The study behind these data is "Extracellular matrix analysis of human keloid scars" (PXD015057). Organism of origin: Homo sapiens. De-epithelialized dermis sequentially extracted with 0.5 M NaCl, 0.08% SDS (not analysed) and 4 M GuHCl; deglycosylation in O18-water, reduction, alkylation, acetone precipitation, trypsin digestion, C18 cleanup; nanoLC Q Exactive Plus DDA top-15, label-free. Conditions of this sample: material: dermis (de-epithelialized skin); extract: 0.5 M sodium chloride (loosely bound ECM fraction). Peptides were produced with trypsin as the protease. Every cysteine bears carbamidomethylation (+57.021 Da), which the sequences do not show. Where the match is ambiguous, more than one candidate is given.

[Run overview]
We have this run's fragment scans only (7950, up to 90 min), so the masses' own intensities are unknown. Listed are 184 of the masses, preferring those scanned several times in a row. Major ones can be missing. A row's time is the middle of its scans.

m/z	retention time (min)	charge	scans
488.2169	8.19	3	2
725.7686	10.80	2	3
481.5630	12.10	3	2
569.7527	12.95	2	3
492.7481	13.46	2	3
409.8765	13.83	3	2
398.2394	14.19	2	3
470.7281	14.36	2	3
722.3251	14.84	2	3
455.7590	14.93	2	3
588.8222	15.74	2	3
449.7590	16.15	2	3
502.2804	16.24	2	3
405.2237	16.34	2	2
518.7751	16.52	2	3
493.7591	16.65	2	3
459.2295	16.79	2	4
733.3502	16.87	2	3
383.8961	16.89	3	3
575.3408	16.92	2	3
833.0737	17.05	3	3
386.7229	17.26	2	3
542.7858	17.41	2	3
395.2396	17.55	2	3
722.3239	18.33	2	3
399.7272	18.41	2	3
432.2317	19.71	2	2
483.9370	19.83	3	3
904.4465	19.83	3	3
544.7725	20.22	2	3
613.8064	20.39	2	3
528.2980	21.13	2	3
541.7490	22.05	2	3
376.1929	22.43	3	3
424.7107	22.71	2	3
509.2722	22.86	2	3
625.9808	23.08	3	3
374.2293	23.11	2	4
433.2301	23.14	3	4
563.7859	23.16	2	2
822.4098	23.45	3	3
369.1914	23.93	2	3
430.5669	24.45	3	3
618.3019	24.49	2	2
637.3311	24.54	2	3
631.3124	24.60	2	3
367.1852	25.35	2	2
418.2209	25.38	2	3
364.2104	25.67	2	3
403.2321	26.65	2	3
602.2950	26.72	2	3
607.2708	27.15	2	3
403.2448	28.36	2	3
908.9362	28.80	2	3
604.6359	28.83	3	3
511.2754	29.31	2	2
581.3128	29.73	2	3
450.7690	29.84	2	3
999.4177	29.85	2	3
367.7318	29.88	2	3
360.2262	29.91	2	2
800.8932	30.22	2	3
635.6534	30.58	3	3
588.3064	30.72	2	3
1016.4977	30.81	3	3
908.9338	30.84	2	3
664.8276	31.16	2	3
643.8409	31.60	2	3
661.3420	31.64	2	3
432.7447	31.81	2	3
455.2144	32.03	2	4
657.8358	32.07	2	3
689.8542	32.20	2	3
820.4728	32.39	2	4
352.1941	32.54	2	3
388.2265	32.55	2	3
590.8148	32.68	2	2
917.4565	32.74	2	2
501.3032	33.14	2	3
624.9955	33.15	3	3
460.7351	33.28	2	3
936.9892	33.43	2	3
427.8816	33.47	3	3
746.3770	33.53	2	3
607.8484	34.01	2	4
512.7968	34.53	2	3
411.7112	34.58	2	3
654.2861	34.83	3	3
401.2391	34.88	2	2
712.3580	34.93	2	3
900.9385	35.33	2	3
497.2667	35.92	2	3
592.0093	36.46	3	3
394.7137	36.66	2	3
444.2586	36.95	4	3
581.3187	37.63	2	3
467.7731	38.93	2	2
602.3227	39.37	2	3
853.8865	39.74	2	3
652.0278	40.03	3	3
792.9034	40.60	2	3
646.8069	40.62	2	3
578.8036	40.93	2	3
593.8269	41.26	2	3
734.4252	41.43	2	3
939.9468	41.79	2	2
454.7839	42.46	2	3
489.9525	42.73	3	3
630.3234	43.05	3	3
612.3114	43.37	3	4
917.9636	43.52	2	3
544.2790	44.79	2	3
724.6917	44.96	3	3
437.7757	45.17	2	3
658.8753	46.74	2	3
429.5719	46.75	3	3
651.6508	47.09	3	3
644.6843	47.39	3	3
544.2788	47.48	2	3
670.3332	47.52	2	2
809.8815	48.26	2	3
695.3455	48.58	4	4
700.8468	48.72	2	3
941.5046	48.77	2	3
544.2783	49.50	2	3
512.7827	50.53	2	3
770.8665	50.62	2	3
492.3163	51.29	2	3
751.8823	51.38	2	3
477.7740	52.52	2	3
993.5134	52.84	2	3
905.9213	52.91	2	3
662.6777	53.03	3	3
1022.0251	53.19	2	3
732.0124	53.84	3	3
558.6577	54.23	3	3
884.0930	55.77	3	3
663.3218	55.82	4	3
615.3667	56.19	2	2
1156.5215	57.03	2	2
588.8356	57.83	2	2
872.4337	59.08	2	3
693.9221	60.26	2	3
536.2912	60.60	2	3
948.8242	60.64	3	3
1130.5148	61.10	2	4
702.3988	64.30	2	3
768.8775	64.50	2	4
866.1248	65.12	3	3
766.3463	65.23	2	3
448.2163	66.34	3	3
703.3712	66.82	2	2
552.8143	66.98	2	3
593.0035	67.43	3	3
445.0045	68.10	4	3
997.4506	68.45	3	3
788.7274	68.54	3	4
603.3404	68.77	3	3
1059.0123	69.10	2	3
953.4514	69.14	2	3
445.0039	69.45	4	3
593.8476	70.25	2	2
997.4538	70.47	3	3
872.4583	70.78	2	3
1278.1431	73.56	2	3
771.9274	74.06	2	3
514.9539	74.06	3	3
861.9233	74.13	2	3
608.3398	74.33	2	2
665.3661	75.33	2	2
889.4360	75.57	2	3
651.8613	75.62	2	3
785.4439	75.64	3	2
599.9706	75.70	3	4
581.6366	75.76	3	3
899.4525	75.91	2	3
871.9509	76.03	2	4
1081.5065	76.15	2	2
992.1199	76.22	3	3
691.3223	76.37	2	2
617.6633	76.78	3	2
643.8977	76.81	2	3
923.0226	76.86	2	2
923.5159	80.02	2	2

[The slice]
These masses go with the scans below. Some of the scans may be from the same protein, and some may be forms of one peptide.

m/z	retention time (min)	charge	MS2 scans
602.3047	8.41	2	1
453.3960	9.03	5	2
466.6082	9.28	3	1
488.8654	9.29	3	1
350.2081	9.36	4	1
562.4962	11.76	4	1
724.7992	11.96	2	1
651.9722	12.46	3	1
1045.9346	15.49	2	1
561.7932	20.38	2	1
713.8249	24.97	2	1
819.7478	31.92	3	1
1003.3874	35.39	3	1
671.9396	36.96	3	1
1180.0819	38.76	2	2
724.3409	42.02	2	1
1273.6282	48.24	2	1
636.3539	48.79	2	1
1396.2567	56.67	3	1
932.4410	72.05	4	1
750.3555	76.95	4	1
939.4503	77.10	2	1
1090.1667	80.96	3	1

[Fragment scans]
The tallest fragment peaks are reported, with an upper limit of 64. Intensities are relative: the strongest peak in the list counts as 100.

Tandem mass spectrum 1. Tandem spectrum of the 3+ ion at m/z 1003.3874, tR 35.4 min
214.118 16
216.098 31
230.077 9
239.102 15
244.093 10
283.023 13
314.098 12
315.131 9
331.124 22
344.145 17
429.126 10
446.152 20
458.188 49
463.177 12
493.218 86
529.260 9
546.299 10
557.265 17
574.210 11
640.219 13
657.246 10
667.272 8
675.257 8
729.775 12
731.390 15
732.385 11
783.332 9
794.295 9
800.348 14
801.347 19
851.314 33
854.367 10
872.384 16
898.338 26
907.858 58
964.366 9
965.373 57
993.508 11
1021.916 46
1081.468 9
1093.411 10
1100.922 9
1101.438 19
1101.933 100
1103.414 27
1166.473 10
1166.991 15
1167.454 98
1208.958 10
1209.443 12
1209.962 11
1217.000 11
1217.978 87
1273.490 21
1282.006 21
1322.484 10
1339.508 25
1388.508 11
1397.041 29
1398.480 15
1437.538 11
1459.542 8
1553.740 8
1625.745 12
Ion assignments: [(216.098, "b2"), (230.077, "internal-GN[Deamidated]G"), (314.098, "b3-NH3"), (331.124, "b3"), (429.126, "b4-NH3"), (446.152, "b4"), (493.218, "y4"), (574.210, "b5"), (657.246, "b6-H2O"), (675.257, "b6"), (898.338, "y15-NH3 2+"), (964.366, "y16 2+"), (1100.922, "y18 2+"), (1167.454, "y10")]
Candidates, best first: {"TNDDQTMCLDINECERDACGN[Deamidated]GTCR picked at isotope +2": "more likely than not", "TNDDQTMCLDIN[Deamidated]ECERDACGNGTCR picked at isotope +2": "less likely"}

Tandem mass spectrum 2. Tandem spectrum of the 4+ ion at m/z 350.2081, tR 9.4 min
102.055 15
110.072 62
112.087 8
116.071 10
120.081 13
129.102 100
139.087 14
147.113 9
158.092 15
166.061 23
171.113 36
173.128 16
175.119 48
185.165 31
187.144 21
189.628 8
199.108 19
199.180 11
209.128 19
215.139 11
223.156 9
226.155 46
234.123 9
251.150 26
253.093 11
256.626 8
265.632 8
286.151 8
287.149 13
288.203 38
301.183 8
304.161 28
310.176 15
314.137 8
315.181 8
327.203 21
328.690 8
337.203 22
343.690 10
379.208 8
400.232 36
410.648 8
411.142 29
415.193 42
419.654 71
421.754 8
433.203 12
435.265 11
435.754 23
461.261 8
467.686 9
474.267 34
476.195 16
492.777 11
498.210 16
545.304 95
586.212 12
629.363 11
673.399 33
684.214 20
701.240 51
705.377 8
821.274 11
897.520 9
Ion assignments: [(102.055, "Imm-E"), (112.087, "Imm-R-NH3"), (158.092, "y1-NH3"), (175.119, "y1"), (209.128, "y3 2+"), (226.155, "b2"), (288.203, "y2"), (310.176, "b3-NH3"), (327.203, "b3"), (328.690, "y6-NH3 2+"), (337.203, "y6 2+"), (435.265, "y8-H2O 2+"), (435.754, "y8-NH3 2+"), (474.267, "y4"), (545.304, "y5"), (673.399, "y6")]
Candidates, best first: {"KPTPSTLKAGELR": "almost certain"}

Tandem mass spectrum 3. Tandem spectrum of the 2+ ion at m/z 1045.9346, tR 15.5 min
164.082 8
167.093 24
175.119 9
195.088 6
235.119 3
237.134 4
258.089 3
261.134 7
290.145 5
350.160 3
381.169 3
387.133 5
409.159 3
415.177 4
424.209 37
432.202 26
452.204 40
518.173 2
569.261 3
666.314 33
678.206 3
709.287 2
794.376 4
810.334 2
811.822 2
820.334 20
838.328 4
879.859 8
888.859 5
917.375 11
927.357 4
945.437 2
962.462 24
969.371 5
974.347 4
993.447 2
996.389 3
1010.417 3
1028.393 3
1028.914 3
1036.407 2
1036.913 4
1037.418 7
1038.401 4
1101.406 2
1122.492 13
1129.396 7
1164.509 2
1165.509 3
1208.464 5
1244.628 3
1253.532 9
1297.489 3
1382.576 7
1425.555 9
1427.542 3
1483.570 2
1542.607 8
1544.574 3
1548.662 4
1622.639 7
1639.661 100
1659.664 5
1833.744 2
Ion assignments: [(167.093, "internal-GH-CO"), (175.119, "y1"), (195.088, "internal-GH"), (235.119, "internal-HP"), (258.089, "internal-PC"), (381.169, "internal-WGH"), (387.133, "internal-PCE"), (415.177, "y3-NH3"), (424.209, "a4"), (432.202, "y3"), (452.204, "b4"), (518.173, "internal-PCEM"), (569.261, "y4"), (666.314, "y5"), (678.206, "internal-PCEMC"), (709.287, "b6"), (794.376, "y6"), (810.334, "a7"), (811.822, "y13-NH3 2+"), (820.334, "y13 2+"), (838.328, "b7"), (879.859, "y14-H2O 2+"), (888.859, "y14 2+"), (917.375, "y15 2+"), (945.437, "y8-NH3"), (962.462, "y8"), (969.371, "b8"), (1010.417, "y16 2+"), (1037.418, "p-NH3 2+"), (1101.406, "a9"), (1122.492, "y9"), (1129.396, "b9"), (1253.532, "y10"), (1297.489, "b11"), (1382.576, "y11"), (1425.555, "b12"), (1542.607, "y12"), (1622.639, "y13-NH3"), (1639.661, "y13"), (1659.664, "b14"), (1833.744, "y15")]
Candidates, best first: {"AWGHPCEMCPAQPHPCR": "almost certain"}

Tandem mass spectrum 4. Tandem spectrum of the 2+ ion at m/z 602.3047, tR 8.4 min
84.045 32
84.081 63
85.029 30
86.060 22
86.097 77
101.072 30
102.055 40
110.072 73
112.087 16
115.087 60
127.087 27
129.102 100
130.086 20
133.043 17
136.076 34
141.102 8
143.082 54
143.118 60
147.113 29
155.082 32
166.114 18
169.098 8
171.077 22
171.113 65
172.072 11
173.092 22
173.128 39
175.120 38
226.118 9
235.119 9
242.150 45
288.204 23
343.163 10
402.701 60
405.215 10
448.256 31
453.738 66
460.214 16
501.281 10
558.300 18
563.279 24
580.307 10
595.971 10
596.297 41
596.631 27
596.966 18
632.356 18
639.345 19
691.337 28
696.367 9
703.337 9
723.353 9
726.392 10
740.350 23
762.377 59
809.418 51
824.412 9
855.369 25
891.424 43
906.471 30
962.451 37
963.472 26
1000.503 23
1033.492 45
Ion assignments: [(84.045, "Imm-E-H2O"), (101.072, "Imm-Q"), (102.055, "Imm-E"), (112.087, "Imm-R-NH3"), (143.118, "a2"), (171.113, "b2"), (175.120, "y1"), (242.150, "b3"), (343.163, "internal-AAEA"), (448.256, "y4"), (563.279, "y5"), (691.337, "y6"), (762.377, "y7"), (891.424, "y8"), (962.451, "y9"), (1033.492, "y10")]
Candidates, best first: {"AVAAEAQDTATR": "almost certain"}

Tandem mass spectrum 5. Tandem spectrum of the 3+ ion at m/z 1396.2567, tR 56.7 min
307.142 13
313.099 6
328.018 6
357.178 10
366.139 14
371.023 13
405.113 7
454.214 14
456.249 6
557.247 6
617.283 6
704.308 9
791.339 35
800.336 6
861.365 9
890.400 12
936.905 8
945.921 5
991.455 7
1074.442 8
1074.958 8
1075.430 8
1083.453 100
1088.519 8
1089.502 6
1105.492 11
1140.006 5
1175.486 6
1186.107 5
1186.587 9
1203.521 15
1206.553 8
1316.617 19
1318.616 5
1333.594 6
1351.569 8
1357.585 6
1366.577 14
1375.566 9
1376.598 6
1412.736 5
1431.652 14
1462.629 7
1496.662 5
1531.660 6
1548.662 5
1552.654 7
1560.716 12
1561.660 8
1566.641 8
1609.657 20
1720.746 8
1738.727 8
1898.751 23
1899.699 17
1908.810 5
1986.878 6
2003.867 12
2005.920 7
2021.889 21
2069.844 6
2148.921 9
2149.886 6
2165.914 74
Ion assignments: [(307.142, "y2"), (357.178, "b3"), (405.113, "internal-CED"), (454.214, "y3"), (456.249, "b4"), (617.283, "y4"), (704.308, "y5"), (791.339, "y6"), (890.400, "y7"), (991.455, "y8"), (1074.442, "y19-H2O 2+"), (1074.958, "y19-NH3 2+"), (1083.453, "y19 2+"), (1088.519, "b9"), (1105.492, "y9"), (1140.006, "y20 2+"), (1203.521, "b10"), (1206.553, "y10"), (1316.617, "b11"), (1366.577, "y11"), (1431.652, "b12"), (1552.654, "y13"), (1609.657, "y14"), (1720.746, "b14"), (1738.727, "y15"), (1898.751, "y16"), (1908.810, "b16"), (2003.867, "b17-H2O"), (2021.889, "b17"), (2165.914, "y19")]
Candidates, best first: {"LNEVSQKCEDIDECSTIPGICEGGECTNTVSSYFCK": "almost certain"}

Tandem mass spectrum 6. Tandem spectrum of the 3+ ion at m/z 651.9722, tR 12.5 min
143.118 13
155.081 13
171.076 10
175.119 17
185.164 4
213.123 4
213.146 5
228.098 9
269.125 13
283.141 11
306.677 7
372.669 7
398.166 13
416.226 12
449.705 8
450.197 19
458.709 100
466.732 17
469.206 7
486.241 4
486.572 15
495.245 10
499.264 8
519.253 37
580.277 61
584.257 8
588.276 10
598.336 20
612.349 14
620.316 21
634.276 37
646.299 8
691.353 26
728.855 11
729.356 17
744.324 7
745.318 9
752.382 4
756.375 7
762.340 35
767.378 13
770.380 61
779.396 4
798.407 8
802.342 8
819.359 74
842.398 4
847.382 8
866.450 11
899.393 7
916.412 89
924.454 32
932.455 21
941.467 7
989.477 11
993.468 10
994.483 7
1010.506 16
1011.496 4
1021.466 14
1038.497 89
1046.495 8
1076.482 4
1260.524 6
Ion assignments: [(155.081, "internal-PG"), (175.119, "y1"), (269.125, "internal-PGN"), (283.141, "internal-PGQ"), (372.669, "y6-H2O 2+"), (398.166, "internal-PGQD"), (449.705, "y8-H2O 2+"), (450.197, "y8-NH3 2+"), (458.709, "y8 2+"), (519.253, "y4"), (584.257, "y11-NH3 2+"), (588.276, "b13-NH3 2+"), (598.336, "b6"), (634.276, "y5"), (646.299, "p-NH3 3+"), (744.324, "y6-H2O"), (745.318, "y6-NH3"), (762.340, "y6"), (770.380, "b8"), (819.359, "y7"), (899.393, "y8-NH3"), (916.412, "y8"), (924.454, "b10"), (1010.506, "a11"), (1021.466, "b11-NH3"), (1038.497, "b11")]
Candidates, best first: {"GDVGIRGDPGNPGQDSQER": "almost certain"}

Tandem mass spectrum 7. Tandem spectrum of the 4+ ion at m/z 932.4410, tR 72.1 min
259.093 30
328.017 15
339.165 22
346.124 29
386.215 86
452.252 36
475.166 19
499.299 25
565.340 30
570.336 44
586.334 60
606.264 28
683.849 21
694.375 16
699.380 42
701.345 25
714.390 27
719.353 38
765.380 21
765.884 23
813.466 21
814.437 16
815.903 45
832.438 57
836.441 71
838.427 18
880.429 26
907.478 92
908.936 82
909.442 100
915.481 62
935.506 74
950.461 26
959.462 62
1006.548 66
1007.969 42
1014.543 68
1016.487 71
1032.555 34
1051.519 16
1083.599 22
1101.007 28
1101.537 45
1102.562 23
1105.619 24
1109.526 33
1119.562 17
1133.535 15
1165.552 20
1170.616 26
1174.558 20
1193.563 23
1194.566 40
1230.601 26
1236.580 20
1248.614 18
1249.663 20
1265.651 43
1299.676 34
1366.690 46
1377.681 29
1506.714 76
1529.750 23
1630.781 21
Ion assignments: nothing assigned
Candidates, best first: unknown

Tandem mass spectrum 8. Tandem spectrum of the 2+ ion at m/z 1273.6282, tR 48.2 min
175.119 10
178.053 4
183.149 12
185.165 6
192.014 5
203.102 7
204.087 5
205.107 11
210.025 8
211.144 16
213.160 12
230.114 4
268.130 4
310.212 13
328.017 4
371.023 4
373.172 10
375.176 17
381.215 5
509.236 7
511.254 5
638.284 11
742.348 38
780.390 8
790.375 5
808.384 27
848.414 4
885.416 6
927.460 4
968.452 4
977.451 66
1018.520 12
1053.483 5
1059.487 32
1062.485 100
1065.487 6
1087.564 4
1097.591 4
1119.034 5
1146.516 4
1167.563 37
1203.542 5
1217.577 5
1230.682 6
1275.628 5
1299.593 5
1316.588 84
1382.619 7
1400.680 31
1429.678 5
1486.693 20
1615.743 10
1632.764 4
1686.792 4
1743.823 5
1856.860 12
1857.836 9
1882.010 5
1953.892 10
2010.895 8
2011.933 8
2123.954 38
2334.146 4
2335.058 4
Ion assignments: [(175.119, "y1"), (183.149, "internal-PL-CO"), (185.165, "a2"), (211.144, "internal-PL"), (213.160, "b2"), (268.130, "internal-P[Oxidation]GP"), (310.212, "b3"), (381.215, "internal-PLP[Oxidation]G"), (509.236, "internal-P[Oxidation]GPP[Oxidation]GA"), (742.348, "y7"), (808.384, "y16 2+"), (968.452, "y20-H2O 2+"), (977.451, "y20 2+"), (1053.483, "y22-H2O 2+"), (1059.487, "y10"), (1062.485, "y22 2+"), (1119.034, "y23 2+"), (1146.516, "y11"), (1167.563, "y24 2+"), (1203.542, "y12"), (1230.682, "b13"), (1316.588, "y13"), (1429.678, "y14"), (1486.693, "y15"), (1615.743, "y16"), (1686.792, "y17"), (1743.823, "y18"), (1856.860, "y19"), (1953.892, "y20"), (2010.895, "y21"), (2123.954, "y22"), (2334.146, "y24")]
Candidates, best first: {"IVPLP[Oxidation]GPP[Oxidation]GAEGLP[Oxidation]GSP[Oxidation]GFP[Oxidation]GPQGDR": "more likely than not"}

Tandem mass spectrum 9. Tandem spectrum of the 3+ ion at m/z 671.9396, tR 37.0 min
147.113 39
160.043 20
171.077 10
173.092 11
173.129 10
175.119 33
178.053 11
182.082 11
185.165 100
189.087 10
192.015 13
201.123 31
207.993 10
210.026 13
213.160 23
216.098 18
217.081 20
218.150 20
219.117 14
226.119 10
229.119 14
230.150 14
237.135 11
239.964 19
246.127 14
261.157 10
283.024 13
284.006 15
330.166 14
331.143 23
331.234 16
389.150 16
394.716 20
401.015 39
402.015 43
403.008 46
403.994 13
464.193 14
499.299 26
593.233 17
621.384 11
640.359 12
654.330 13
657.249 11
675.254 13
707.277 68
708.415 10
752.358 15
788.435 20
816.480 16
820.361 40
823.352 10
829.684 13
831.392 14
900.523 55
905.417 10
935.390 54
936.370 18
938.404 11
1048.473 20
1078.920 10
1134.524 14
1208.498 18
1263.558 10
Ion assignments: [(175.119, "y1"), (216.098, "b2"), (389.150, "internal-CLD"), (464.193, "y3"), (593.233, "y4"), (657.249, "b6-H2O"), (675.254, "b6"), (707.277, "y5"), (820.361, "y6"), (935.390, "y7"), (1048.473, "y8"), (1208.498, "y9")]
Candidates, best first: {"TNDDQTMCLDINECER": "almost certain"}

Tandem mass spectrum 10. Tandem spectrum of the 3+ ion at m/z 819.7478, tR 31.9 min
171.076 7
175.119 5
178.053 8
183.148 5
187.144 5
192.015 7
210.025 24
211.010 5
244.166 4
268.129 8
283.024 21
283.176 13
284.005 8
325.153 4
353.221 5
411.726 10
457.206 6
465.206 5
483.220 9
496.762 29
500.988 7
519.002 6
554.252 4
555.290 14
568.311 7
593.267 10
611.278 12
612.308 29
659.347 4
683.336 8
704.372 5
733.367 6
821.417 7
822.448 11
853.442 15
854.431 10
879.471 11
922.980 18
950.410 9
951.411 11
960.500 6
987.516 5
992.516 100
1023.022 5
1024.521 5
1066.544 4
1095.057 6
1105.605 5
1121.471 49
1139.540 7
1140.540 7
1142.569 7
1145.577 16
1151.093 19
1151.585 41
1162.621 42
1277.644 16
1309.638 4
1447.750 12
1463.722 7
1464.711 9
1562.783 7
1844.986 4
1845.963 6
Ion assignments: nothing assigned
Candidates, best first: no reliable match

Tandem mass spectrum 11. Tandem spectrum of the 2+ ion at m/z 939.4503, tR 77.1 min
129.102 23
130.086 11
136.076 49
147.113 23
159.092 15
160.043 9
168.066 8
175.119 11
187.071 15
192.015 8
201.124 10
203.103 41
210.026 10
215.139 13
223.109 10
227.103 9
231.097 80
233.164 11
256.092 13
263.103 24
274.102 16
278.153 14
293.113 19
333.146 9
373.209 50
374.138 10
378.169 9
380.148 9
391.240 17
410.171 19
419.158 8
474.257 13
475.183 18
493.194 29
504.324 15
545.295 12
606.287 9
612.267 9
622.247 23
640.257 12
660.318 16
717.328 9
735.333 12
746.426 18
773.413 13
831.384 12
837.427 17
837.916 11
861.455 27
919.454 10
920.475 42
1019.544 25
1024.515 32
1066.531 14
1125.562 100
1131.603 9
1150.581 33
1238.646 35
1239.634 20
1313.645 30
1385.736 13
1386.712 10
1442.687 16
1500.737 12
Ion assignments: [(129.102, "y1-H2O"), (130.086, "y1-NH3"), (136.076, "Imm-Y"), (147.113, "y1"), (203.103, "a2"), (215.139, "internal-IT"), (231.097, "b2"), (263.103, "internal-FD"), (278.153, "y2"), (378.169, "b3"), (380.148, "internal-TYD"), (391.240, "y3"), (410.171, "internal-FDF"), (475.183, "b4-H2O"), (493.194, "b4"), (504.324, "y4"), (612.267, "a5"), (622.247, "b5-H2O"), (640.257, "b5"), (735.333, "b6-H2O"), (746.426, "y6"), (861.455, "y7"), (1024.515, "y8"), (1125.562, "y9"), (1238.646, "y10"), (1385.736, "y11"), (1500.737, "y12")]
Candidates, best first: {"TEFDFITYDNQLLMK": "almost certain"}

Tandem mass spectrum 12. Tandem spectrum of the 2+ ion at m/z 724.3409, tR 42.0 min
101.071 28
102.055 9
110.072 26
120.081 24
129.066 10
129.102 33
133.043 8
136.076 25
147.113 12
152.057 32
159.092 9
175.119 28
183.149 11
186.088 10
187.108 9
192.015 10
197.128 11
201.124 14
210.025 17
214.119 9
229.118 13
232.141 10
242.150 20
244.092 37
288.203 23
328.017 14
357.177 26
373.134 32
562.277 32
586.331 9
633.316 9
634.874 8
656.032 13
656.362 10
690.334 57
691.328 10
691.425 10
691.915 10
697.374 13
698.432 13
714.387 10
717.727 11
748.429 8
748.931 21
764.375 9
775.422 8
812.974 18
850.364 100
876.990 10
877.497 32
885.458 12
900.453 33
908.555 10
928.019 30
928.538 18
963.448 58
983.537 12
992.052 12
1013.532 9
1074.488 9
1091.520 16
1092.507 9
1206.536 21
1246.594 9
Ion assignments: [(101.071, "a2"), (129.066, "b2"), (133.043, "Imm-C(cam)"), (175.119, "y1"), (186.088, "internal-GAG"), (242.150, "b3"), (357.177, "b4"), (562.277, "y5"), (633.316, "y6"), (690.334, "y7"), (850.364, "y8"), (963.448, "y9"), (1074.488, "y10-NH3"), (1206.536, "y11")]
Candidates, best first: {"GALDQLCGAGGLCR": "almost certain"}

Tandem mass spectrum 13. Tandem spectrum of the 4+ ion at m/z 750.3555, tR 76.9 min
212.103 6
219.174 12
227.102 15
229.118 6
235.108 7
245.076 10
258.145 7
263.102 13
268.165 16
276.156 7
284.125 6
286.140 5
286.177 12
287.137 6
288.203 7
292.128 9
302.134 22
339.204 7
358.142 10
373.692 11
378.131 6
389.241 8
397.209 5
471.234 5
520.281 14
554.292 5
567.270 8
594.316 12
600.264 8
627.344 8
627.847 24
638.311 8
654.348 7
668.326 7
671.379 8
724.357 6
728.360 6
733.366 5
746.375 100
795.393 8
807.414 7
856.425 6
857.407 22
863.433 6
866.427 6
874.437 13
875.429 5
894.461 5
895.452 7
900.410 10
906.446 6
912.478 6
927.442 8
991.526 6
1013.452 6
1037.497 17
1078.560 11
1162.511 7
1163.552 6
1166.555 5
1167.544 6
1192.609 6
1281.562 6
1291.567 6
Ion assignments: [(227.102, "internal-PE"), (229.118, "internal-VE"), (235.108, "internal-FD-CO"), (245.076, "internal-DE"), (258.145, "y2-H2O"), (263.102, "internal-FD"), (268.165, "b3-H2O"), (276.156, "y2"), (286.140, "internal-TPS"), (286.177, "b3"), (287.137, "internal-ANT"), (292.128, "internal-YQ"), (358.142, "internal-PEM"), (373.692, "y6 2+"), (378.131, "internal-DFD"), (389.241, "y3"), (397.209, "internal-PVEA"), (520.281, "y4"), (654.348, "b7-NH3"), (671.379, "b7"), (728.360, "y6-H2O"), (746.375, "y6"), (856.425, "y7-H2O"), (857.407, "y7-NH3"), (874.437, "y7"), (894.461, "b10-H2O"), (895.452, "b10-NH3"), (912.478, "b10"), (991.526, "b11-H2O"), (1037.497, "y8"), (1166.555, "y9"), (1281.562, "y10")]
Candidates, best first: {"VSVVANTPSGPVEAFDFDEYQPEMLEK": "highly likely"}

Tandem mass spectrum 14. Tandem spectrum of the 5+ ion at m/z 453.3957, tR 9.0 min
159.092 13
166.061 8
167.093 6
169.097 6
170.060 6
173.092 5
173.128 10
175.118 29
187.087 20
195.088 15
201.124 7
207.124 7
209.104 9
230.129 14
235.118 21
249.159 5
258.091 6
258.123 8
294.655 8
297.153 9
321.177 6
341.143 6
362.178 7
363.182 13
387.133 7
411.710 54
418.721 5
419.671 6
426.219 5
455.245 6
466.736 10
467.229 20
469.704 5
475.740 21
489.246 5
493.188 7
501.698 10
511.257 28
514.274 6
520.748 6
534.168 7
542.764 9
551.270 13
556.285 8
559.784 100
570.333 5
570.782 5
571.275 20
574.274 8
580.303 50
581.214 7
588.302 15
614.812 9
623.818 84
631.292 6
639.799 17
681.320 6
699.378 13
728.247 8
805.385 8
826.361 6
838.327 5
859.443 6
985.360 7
Ion assignments: [(159.092, "Imm-W"), (167.093, "internal-GH-CO"), (169.097, "internal-PA"), (175.118, "y1"), (195.088, "internal-GH"), (207.124, "internal-HP-CO"), (230.129, "a2"), (235.118, "internal-HP"), (258.091, "internal-PC"), (258.123, "b2"), (294.655, "y4 2+"), (297.153, "internal-PAQ"), (363.182, "y5 2+"), (387.133, "internal-PCE"), (411.710, "y6 2+"), (419.671, "b7 2+"), (467.229, "y7-NH3 2+"), (475.740, "y7 2+"), (493.188, "b8 2+"), (511.257, "y8 2+"), (534.168, "internal-PCEM[Oxidation]"), (551.270, "y9-NH3 2+"), (559.784, "y9 2+"), (571.275, "y4-NH3"), (588.302, "y4"), (631.292, "y10-NH3 2+"), (639.799, "y10 2+"), (805.385, "y6-NH3"), (838.327, "b7"), (985.360, "b8")]
Candidates, best first: {"AWGHPCEM[Oxidation]CPAQPHPCRR": "almost certain"}

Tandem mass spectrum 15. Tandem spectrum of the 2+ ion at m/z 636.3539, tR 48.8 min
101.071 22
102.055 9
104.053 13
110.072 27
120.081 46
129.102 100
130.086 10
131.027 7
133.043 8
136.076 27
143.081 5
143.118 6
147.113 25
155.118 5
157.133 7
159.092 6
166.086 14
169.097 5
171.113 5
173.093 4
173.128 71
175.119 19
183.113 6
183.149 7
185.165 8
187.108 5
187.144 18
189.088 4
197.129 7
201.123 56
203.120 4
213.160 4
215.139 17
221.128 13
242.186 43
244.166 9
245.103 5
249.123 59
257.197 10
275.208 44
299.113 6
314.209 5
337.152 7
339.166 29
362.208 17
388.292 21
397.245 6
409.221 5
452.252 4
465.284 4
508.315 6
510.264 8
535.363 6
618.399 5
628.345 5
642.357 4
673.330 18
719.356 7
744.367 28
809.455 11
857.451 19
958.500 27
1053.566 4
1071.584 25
Ion assignments: [(136.076, "Imm-Y"), (173.128, "a2"), (175.119, "y1"), (183.113, "b2-H2O"), (201.123, "b2"), (314.209, "b3"), (397.245, "b4-H2O"), (409.221, "y3"), (510.264, "y4"), (673.330, "y5"), (744.367, "y6"), (857.451, "y7"), (958.500, "y8"), (1053.566, "y9-H2O"), (1071.584, "y9")]
Candidates, best first: {"TVLTLAYTAYR": "almost certain"}

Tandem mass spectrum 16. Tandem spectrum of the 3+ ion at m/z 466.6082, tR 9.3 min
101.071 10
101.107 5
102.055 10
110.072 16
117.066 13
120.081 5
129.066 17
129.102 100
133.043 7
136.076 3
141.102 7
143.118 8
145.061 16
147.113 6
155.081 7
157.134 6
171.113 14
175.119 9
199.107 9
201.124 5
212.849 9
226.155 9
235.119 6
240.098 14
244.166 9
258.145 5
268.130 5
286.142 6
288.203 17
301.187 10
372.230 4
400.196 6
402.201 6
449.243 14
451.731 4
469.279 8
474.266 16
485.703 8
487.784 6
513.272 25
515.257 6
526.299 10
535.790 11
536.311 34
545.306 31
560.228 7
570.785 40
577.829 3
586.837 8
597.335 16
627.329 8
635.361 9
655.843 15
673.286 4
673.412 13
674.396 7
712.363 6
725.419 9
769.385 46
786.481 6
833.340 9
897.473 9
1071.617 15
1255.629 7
The same neutral mass as scan 2, at another charge and at about the same time. Recurring here: that scan's b2, y1, y2, y4 and y5.
Ion assignments: [(101.107, "a1"), (102.055, "Imm-E"), (175.119, "y1"), (226.155, "b2"), (268.130, "internal-TPS-H2O"), (286.142, "internal-TPS"), (288.203, "y2"), (474.266, "y4"), (487.784, "y9 2+"), (536.311, "y10 2+"), (545.306, "y5"), (577.829, "y11-H2O 2+"), (586.837, "y11 2+"), (635.361, "y12 2+"), (725.419, "b7"), (786.481, "y7"), (1071.617, "y10")]
Candidates, best first: {"KPTPSTLKAGELR": "almost certain"}

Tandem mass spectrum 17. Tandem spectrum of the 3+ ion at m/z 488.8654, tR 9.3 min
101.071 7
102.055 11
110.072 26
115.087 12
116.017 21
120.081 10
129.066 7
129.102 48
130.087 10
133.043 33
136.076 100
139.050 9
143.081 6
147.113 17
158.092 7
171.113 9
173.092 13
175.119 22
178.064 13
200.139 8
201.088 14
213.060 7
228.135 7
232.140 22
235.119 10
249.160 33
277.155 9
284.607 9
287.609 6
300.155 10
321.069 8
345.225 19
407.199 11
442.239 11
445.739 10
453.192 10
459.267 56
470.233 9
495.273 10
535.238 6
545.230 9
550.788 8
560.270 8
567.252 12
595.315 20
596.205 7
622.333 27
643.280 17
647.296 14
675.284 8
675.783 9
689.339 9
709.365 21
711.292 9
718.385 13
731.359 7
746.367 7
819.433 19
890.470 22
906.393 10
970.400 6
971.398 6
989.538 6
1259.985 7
Ion assignments: [(133.043, "Imm-C(cam)"), (136.076, "Imm-Y"), (158.092, "y1-NH3"), (175.119, "y1"), (232.140, "y2"), (345.225, "y3"), (442.239, "y4-NH3"), (459.267, "y4"), (596.205, "b4"), (622.333, "y5"), (709.365, "y6")]
Candidates, best first: {"KM[Oxidation]CCCSYNIGR": "almost certain"}

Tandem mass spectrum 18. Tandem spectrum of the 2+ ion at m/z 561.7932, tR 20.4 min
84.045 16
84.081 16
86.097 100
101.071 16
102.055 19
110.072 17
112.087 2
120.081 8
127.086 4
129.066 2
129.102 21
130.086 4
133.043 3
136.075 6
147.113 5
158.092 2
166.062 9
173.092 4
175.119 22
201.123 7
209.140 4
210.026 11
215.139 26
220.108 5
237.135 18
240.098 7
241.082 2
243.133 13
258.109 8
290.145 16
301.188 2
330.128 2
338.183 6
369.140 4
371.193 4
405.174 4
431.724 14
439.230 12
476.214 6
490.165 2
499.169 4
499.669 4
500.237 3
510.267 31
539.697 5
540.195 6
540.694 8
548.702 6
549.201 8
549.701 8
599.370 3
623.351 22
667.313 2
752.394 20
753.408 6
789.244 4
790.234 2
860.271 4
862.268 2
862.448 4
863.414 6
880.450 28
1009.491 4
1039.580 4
Ion assignments: [(84.045, "Imm-E-H2O"), (86.097, "Imm-L/I"), (101.071, "Imm-Q"), (102.055, "Imm-E"), (112.087, "Imm-R-NH3"), (136.075, "Imm-Y"), (158.092, "y1-NH3"), (173.092, "internal-AT"), (175.119, "y1"), (215.139, "a2"), (240.098, "internal-EQ-H2O"), (243.133, "b2"), (258.109, "internal-EQ"), (338.183, "y2"), (371.193, "b3"), (431.724, "y7-H2O 2+"), (439.230, "y3"), (500.237, "b4"), (510.267, "y4"), (623.351, "y5"), (752.394, "y6"), (862.448, "y7-H2O"), (880.450, "y7"), (1009.491, "y8")]
Candidates, best first: {"LEQEIATYR": "almost certain"}

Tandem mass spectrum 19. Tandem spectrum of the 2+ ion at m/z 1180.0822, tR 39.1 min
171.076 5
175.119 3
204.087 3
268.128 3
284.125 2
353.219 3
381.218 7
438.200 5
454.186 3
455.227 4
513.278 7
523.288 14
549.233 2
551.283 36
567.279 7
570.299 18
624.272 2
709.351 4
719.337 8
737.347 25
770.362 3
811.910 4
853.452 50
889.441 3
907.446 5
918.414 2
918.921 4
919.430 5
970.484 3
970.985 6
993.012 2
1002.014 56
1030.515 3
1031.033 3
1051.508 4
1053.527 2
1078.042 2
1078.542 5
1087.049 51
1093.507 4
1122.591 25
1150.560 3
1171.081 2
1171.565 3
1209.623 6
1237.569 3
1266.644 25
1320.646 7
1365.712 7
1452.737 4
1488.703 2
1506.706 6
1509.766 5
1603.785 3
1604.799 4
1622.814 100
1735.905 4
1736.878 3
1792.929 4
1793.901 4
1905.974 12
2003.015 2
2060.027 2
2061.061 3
Ion assignments: [(171.076, "internal-P[Oxidation]G"), (175.119, "y1"), (268.128, "internal-P[Oxidation]GP"), (438.200, "internal-P[Oxidation]GPP[Oxidation]G"), (513.278, "y5"), (549.233, "b6-H2O"), (551.283, "internal-P[Oxidation]GPP[Oxidation]GL"), (570.299, "y6"), (709.351, "a8"), (719.337, "b8-H2O"), (737.347, "b8"), (811.910, "y18 2+"), (853.452, "y9"), (993.012, "y22-H2O 2+"), (1002.014, "y22 2+"), (1030.515, "y23 2+"), (1078.042, "y24-H2O 2+"), (1078.542, "y24-NH3 2+"), (1087.049, "y24 2+"), (1093.507, "b12"), (1122.591, "y12"), (1171.081, "p-H2O 2+"), (1171.565, "p-NH3 2+"), (1209.623, "y13"), (1237.569, "b14"), (1266.644, "y14"), (1365.712, "y15"), (1452.737, "y16"), (1488.703, "b17-H2O"), (1506.706, "b17"), (1509.766, "y17"), (1604.799, "y18-H2O"), (1622.814, "y18"), (1735.905, "y19"), (1792.929, "y20"), (1905.974, "y21"), (2003.015, "y22"), (2060.027, "y23")]
Candidates, best first: {"GEP[Oxidation]GPP[Oxidation]GLP[Oxidation]GSVGSP[Oxidation]GVP[Oxidation]GIGPP[Oxidation]GAR": "more likely than not"}

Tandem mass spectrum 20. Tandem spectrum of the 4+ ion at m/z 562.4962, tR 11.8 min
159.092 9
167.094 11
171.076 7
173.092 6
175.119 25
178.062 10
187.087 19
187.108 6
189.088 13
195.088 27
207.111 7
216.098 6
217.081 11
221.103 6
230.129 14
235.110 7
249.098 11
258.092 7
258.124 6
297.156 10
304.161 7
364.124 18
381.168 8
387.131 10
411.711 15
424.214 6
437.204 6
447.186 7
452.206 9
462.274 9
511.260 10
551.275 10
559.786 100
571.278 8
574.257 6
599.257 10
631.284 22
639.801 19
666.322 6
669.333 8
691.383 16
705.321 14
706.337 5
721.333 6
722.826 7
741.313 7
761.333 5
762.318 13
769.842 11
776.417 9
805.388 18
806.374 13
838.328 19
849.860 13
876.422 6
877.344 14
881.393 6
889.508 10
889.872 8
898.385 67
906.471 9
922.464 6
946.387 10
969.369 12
Compared with scan 14, this peptide measures about 15.99 Da lighter. The peaks in common include scan 14's b2, b7, y1, y6 2+, y8 2+, y9 2+ and y10 2+. Moved by the same mass: that scan's b8 to 969.369.
Ion assignments: [(159.092, "Imm-W"), (167.094, "internal-GH-CO"), (175.119, "y1"), (195.088, "internal-GH"), (230.129, "a2"), (258.092, "internal-PC"), (258.124, "b2"), (297.156, "internal-PAQ"), (381.168, "internal-WGH"), (387.131, "internal-PCE"), (411.711, "y6 2+"), (452.206, "b4"), (511.260, "y8 2+"), (551.275, "y9-NH3 2+"), (559.786, "y9 2+"), (571.278, "y4-NH3"), (599.257, "y14 3+"), (631.284, "y10-NH3 2+"), (639.801, "y10 2+"), (705.321, "y11 2+"), (761.333, "y12-NH3 2+"), (769.842, "y12 2+"), (805.388, "y6-NH3"), (838.328, "b7"), (849.860, "y13 2+"), (889.872, "y14-NH3 2+"), (898.385, "y14 2+"), (969.369, "b8")]
Candidates, best first: {"AWGHPCEMCPAQPHPCRR": "almost certain"}

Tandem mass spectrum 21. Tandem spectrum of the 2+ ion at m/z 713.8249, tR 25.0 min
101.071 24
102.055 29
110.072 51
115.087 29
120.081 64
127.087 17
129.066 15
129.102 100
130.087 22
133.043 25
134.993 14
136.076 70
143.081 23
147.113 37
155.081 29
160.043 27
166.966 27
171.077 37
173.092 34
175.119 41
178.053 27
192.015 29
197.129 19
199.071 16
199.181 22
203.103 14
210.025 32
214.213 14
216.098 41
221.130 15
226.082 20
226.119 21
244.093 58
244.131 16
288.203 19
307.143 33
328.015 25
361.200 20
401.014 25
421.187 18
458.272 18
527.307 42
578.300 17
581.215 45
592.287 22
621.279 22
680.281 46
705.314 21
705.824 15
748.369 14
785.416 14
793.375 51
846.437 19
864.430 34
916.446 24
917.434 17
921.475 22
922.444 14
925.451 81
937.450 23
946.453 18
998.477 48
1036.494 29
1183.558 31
Ion assignments: [(102.055, "Imm-E"), (120.081, "Imm-F"), (129.102, "y1-H2O"), (130.087, "y1-NH3"), (133.043, "Imm-C(cam)"), (147.113, "y1"), (216.098, "a2"), (226.082, "b2-H2O"), (244.093, "b2"), (307.143, "y2"), (421.187, "y3"), (581.215, "y4"), (592.287, "y9 2+"), (680.281, "y5"), (705.314, "p-NH3 2+"), (793.375, "y6"), (846.437, "b7"), (921.475, "y7"), (1036.494, "y8"), (1183.558, "y9")]
Candidates, best first: {"NEFDKLVCNCK": "almost certain"}

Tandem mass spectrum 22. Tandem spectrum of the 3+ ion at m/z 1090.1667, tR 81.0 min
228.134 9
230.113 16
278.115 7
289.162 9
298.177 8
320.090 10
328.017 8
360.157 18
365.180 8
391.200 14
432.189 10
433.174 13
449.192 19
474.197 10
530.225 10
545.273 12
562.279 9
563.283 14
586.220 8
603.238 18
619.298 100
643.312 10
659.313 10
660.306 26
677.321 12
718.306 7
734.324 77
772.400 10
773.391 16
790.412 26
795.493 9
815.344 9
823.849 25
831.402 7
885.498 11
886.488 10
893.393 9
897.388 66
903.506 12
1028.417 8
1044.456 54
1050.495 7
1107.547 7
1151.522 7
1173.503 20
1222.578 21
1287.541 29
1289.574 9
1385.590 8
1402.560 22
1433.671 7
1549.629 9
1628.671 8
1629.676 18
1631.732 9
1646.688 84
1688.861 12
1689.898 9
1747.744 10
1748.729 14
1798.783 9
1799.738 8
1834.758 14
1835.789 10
Ion assignments: nothing assigned
Candidates, best first: unidentified
A peptide near this m/z would explain some peaks: TAGYGINILGM[Oxidation]DPLSTPFDNEFYNGLCNR, charge 3, m/z 1089.17; its peaks: b3 230.113, y2 289.162, y3 449.192, y4 562.279, b6 563.283, y5 619.298, b7 677.321, b8 790.412, b11 1107.547, b12 1222.578

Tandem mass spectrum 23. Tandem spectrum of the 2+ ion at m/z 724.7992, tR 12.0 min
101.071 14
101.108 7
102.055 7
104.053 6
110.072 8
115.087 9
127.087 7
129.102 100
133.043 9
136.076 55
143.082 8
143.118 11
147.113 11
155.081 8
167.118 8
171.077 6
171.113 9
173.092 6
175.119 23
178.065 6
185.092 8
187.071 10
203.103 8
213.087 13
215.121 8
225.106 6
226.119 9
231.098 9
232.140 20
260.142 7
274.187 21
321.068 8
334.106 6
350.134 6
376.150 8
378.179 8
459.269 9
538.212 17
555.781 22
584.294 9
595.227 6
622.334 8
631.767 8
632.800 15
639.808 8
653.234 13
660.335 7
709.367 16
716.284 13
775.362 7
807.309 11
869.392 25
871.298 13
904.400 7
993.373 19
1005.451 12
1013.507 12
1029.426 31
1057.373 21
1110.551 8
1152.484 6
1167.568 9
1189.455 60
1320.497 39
Against scan 17, the neutral mass is about 15.99 Da lighter. Shared peaks include scan 17's y1, y2, y4, y5 and y6.
Ion assignments: [(101.108, "a1"), (104.053, "Imm-M"), (133.043, "Imm-C(cam)"), (136.076, "Imm-Y"), (175.119, "y1"), (232.140, "y2"), (260.142, "b2"), (459.269, "y4"), (595.227, "y9 2+"), (622.334, "y5"), (709.367, "y6"), (716.284, "p-NH3 2+"), (869.392, "y7"), (1029.426, "y8"), (1189.455, "y9"), (1320.497, "y10")]
Candidates, best first: {"KMCCCSYNIGR": "almost certain"}
Likely co-fragmented peptide: ETYGEM[Oxidation]ADCCAK, charge 2, m/z 725.77; its peaks: y1 147.113, b2 231.098, y3 378.179, y4 538.212, y5 653.234, y9 1057.373

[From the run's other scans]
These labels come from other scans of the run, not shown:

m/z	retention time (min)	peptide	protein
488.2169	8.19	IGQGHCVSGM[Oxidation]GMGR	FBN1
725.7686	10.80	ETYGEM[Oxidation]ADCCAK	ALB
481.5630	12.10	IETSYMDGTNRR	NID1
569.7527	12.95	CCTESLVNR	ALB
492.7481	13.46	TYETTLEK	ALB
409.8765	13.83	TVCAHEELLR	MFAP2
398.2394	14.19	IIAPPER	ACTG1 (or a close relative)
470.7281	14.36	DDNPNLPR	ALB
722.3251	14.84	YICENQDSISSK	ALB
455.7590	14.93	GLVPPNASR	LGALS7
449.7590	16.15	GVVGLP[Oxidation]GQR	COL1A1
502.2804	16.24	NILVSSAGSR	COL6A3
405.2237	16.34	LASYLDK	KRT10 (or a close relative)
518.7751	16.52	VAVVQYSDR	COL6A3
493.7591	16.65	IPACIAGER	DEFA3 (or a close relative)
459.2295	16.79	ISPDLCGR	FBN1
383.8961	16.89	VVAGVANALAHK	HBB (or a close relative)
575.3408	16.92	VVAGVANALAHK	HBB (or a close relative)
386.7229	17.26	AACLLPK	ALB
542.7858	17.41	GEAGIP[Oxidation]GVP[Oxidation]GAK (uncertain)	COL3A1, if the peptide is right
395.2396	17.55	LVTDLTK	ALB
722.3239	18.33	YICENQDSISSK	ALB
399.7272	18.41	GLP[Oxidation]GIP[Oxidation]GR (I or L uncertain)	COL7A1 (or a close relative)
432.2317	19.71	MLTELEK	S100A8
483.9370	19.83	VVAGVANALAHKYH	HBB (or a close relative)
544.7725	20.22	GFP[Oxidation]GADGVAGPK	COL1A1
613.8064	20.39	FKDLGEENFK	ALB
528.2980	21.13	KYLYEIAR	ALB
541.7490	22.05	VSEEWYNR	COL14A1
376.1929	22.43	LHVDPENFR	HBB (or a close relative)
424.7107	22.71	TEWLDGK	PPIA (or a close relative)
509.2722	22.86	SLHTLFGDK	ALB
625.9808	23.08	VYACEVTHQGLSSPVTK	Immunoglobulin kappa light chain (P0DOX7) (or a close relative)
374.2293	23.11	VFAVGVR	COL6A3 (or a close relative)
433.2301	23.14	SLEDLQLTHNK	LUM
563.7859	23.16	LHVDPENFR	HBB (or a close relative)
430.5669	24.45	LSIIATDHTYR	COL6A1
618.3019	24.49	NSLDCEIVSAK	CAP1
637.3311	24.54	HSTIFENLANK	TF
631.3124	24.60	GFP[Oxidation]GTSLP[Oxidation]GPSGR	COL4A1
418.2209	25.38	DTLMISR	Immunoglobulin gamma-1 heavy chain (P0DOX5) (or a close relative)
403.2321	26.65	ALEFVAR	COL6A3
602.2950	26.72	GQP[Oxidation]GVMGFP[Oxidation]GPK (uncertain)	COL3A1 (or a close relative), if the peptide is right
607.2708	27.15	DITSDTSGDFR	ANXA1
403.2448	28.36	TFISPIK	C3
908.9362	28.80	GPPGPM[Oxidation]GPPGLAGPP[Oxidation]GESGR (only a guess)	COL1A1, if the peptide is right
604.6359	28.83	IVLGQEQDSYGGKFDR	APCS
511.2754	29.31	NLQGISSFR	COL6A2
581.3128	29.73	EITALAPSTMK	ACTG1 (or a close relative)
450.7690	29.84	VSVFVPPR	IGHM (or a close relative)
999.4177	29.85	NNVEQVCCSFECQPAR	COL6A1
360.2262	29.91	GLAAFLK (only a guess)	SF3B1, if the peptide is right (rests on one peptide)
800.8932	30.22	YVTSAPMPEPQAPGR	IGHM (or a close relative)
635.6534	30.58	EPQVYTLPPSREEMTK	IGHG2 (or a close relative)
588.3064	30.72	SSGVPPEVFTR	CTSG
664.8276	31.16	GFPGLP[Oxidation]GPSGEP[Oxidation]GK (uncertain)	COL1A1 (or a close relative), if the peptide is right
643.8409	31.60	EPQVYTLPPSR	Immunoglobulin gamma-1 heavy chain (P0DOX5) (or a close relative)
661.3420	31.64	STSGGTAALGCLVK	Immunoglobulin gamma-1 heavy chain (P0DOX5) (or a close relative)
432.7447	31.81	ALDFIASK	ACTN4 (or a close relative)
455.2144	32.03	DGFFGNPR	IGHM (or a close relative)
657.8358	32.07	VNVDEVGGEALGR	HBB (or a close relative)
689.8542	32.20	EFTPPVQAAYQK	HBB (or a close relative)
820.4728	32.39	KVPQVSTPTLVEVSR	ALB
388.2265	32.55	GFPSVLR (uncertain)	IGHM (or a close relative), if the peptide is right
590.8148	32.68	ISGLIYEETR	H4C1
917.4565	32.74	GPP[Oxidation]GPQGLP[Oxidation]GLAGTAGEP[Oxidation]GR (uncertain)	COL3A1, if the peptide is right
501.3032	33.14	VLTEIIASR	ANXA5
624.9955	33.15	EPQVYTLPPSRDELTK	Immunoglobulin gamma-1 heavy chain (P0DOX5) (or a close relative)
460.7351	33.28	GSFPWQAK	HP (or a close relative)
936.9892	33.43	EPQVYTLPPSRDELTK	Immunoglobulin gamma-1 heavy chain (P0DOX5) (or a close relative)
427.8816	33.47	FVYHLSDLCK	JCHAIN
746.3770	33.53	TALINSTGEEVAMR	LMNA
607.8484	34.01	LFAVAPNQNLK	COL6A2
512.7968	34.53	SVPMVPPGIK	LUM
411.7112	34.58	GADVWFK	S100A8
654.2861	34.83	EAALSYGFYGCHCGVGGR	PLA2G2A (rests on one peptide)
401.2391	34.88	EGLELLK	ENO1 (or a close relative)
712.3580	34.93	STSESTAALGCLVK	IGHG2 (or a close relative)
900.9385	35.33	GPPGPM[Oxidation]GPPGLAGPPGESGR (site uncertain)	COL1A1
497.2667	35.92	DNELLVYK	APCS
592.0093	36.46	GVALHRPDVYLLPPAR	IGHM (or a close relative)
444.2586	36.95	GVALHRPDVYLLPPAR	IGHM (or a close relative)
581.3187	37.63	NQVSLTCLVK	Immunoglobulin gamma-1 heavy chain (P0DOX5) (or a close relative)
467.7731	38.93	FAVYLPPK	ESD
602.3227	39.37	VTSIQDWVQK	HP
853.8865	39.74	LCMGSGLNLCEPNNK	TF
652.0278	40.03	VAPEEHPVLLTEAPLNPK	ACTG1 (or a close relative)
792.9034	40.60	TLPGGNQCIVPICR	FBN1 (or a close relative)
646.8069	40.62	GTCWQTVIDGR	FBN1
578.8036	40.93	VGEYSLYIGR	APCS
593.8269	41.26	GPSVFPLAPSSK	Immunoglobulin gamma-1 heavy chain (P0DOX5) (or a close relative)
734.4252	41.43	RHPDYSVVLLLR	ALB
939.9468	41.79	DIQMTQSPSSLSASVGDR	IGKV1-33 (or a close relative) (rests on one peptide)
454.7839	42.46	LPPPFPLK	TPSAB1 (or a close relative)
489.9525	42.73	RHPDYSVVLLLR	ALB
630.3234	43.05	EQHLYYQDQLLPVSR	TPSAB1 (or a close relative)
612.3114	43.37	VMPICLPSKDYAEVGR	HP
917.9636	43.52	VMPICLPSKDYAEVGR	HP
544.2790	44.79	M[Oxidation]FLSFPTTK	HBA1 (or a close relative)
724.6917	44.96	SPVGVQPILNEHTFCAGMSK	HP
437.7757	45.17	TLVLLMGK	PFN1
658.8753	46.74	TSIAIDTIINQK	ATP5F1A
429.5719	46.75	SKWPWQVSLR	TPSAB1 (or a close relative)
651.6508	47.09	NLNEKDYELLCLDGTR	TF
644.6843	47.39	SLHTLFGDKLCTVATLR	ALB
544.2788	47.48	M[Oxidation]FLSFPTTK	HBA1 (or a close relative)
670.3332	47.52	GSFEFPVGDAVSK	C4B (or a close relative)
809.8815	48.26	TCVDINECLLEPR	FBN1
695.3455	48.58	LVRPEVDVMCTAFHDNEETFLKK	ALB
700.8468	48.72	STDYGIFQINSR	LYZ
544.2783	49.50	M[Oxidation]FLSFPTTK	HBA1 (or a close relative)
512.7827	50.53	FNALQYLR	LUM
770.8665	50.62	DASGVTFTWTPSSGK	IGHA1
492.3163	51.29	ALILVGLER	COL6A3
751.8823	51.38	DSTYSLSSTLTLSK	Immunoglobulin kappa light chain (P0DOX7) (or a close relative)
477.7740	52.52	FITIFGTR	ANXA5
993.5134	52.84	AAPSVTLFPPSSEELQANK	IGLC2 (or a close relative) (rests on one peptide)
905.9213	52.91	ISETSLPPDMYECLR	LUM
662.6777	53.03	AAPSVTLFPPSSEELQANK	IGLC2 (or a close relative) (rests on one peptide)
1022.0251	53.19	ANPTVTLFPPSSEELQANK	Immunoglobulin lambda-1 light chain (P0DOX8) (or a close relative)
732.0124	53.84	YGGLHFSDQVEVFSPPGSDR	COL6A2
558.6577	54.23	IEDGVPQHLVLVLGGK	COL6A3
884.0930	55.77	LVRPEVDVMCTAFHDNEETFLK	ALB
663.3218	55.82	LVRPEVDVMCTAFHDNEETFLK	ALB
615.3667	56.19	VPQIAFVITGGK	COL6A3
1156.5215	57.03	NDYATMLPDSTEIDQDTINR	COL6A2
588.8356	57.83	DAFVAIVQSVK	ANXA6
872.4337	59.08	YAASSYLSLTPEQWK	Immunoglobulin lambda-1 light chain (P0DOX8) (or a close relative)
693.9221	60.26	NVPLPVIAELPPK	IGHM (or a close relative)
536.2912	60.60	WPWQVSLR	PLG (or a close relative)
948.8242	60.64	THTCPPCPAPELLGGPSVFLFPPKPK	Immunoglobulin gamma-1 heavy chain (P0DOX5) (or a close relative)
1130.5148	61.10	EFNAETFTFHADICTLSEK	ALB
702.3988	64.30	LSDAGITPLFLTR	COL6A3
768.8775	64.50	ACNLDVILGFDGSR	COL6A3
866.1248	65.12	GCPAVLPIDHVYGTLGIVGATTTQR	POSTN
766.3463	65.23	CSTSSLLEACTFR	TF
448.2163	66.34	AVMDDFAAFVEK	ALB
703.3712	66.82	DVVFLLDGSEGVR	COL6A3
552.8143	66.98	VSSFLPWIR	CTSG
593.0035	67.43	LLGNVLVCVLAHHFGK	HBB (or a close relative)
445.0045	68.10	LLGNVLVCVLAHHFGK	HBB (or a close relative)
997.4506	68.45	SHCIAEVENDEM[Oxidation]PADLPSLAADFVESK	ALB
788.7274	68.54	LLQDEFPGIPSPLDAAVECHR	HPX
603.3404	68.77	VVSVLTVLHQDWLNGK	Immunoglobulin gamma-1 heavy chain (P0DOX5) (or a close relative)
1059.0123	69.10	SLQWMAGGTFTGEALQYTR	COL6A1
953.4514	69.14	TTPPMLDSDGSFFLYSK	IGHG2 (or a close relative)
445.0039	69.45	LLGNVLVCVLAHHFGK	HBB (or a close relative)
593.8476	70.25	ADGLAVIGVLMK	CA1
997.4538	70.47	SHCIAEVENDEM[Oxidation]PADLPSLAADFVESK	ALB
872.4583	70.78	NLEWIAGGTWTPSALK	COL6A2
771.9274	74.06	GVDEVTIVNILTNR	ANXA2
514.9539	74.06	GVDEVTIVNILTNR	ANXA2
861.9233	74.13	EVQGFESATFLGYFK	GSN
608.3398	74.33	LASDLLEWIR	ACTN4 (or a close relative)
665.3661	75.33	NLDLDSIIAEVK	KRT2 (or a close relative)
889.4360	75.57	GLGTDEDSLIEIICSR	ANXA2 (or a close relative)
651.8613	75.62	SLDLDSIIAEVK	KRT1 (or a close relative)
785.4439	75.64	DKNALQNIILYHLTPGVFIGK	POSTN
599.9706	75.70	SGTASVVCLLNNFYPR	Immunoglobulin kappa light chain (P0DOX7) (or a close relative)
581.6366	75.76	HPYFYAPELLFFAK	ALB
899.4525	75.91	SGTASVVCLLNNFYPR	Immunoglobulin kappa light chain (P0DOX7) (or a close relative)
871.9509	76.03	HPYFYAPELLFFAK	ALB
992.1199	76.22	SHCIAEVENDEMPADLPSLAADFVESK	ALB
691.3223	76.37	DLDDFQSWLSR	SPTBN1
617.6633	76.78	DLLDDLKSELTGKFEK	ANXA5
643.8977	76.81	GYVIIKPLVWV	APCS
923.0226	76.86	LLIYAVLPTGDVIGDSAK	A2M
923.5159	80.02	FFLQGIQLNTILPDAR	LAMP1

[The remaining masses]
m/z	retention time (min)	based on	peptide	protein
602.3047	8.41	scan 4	AVAAEAQDTATR	LAMA5
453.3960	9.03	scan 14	AWGHPCEM[Oxidation]CPAQPHPCRR	FBN1
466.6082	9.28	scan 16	KPTPSTLKAGELR	COL4A1
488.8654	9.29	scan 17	KM[Oxidation]CCCSYNIGR	FBN1
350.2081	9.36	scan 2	KPTPSTLKAGELR	COL4A1
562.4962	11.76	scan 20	AWGHPCEMCPAQPHPCRR	FBN1
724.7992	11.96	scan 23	KMCCCSYNIGR	FBN1
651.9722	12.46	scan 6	GDVGIRGDPGNPGQDSQER	COL6A3
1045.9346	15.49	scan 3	AWGHPCEMCPAQPHPCR	FBN1
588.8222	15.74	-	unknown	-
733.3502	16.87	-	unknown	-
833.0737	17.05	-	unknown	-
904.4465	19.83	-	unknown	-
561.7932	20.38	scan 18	LEQEIATYR	KRT14 (or a close relative)
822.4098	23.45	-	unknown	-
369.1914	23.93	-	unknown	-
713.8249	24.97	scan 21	NEFDKLVCNCK	LAMC1
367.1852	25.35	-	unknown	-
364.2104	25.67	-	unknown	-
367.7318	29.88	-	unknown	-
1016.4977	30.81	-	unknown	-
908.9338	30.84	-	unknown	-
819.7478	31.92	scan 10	unknown	-
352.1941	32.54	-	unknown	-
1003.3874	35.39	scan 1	TNDDQTMCLDINECERDACGN[Deamidated]GTCR picked at isotope +2 (uncertain)	FBN1
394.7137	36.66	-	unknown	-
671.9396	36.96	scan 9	TNDDQTMCLDINECER	FBN1
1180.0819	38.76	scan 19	GEP[Oxidation]GPP[Oxidation]GLP[Oxidation]GSVGSP[Oxidation]GVP[Oxidation]GIGPP[Oxidation]GAR (uncertain)	COL4A1, if the peptide is right
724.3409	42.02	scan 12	GALDQLCGAGGLCR	LAMA5
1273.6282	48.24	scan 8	IVPLP[Oxidation]GPP[Oxidation]GAEGLP[Oxidation]GSP[Oxidation]GFP[Oxidation]GPQGDR (uncertain)	COL4A1, if the peptide is right
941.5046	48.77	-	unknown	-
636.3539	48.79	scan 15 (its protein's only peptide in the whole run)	TVLTLAYTAYR	FAM180A (rests on one peptide)
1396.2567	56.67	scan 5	LNEVSQKCEDIDECSTIPGICEGGECTNTVSSYFCK	FBN1
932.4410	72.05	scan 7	unknown	-
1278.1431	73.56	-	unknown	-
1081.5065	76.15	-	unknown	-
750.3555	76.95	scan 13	VSVVANTPSGPVEAFDFDEYQPEMLEK	COL6A3
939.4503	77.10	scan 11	TEFDFITYDNQLLMK	COL6A5
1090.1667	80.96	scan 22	unknown	-

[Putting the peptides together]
- Scans 1, 3, 5, 9, 14, 17, 20 and 23: 6 peptides of Fibrillin-1 (FBN1, P35555). These scans cover residues 216-233, 279-314, 1717-1727 and 1882-1906 of its 2871 residues.
- Scans 4 and 12: 2 peptides of Laminin subunit alpha-5 (LAMA5, O15230). These scans cover residues 638-651 and 2634-2645 of its 3695 residues.
- Scans 6 and 13: 2 peptides of Collagen alpha-3(VI) chain (COL6A3, P12111). These scans cover residues 1887-1913 and 2149-2167 of its 3177 residues.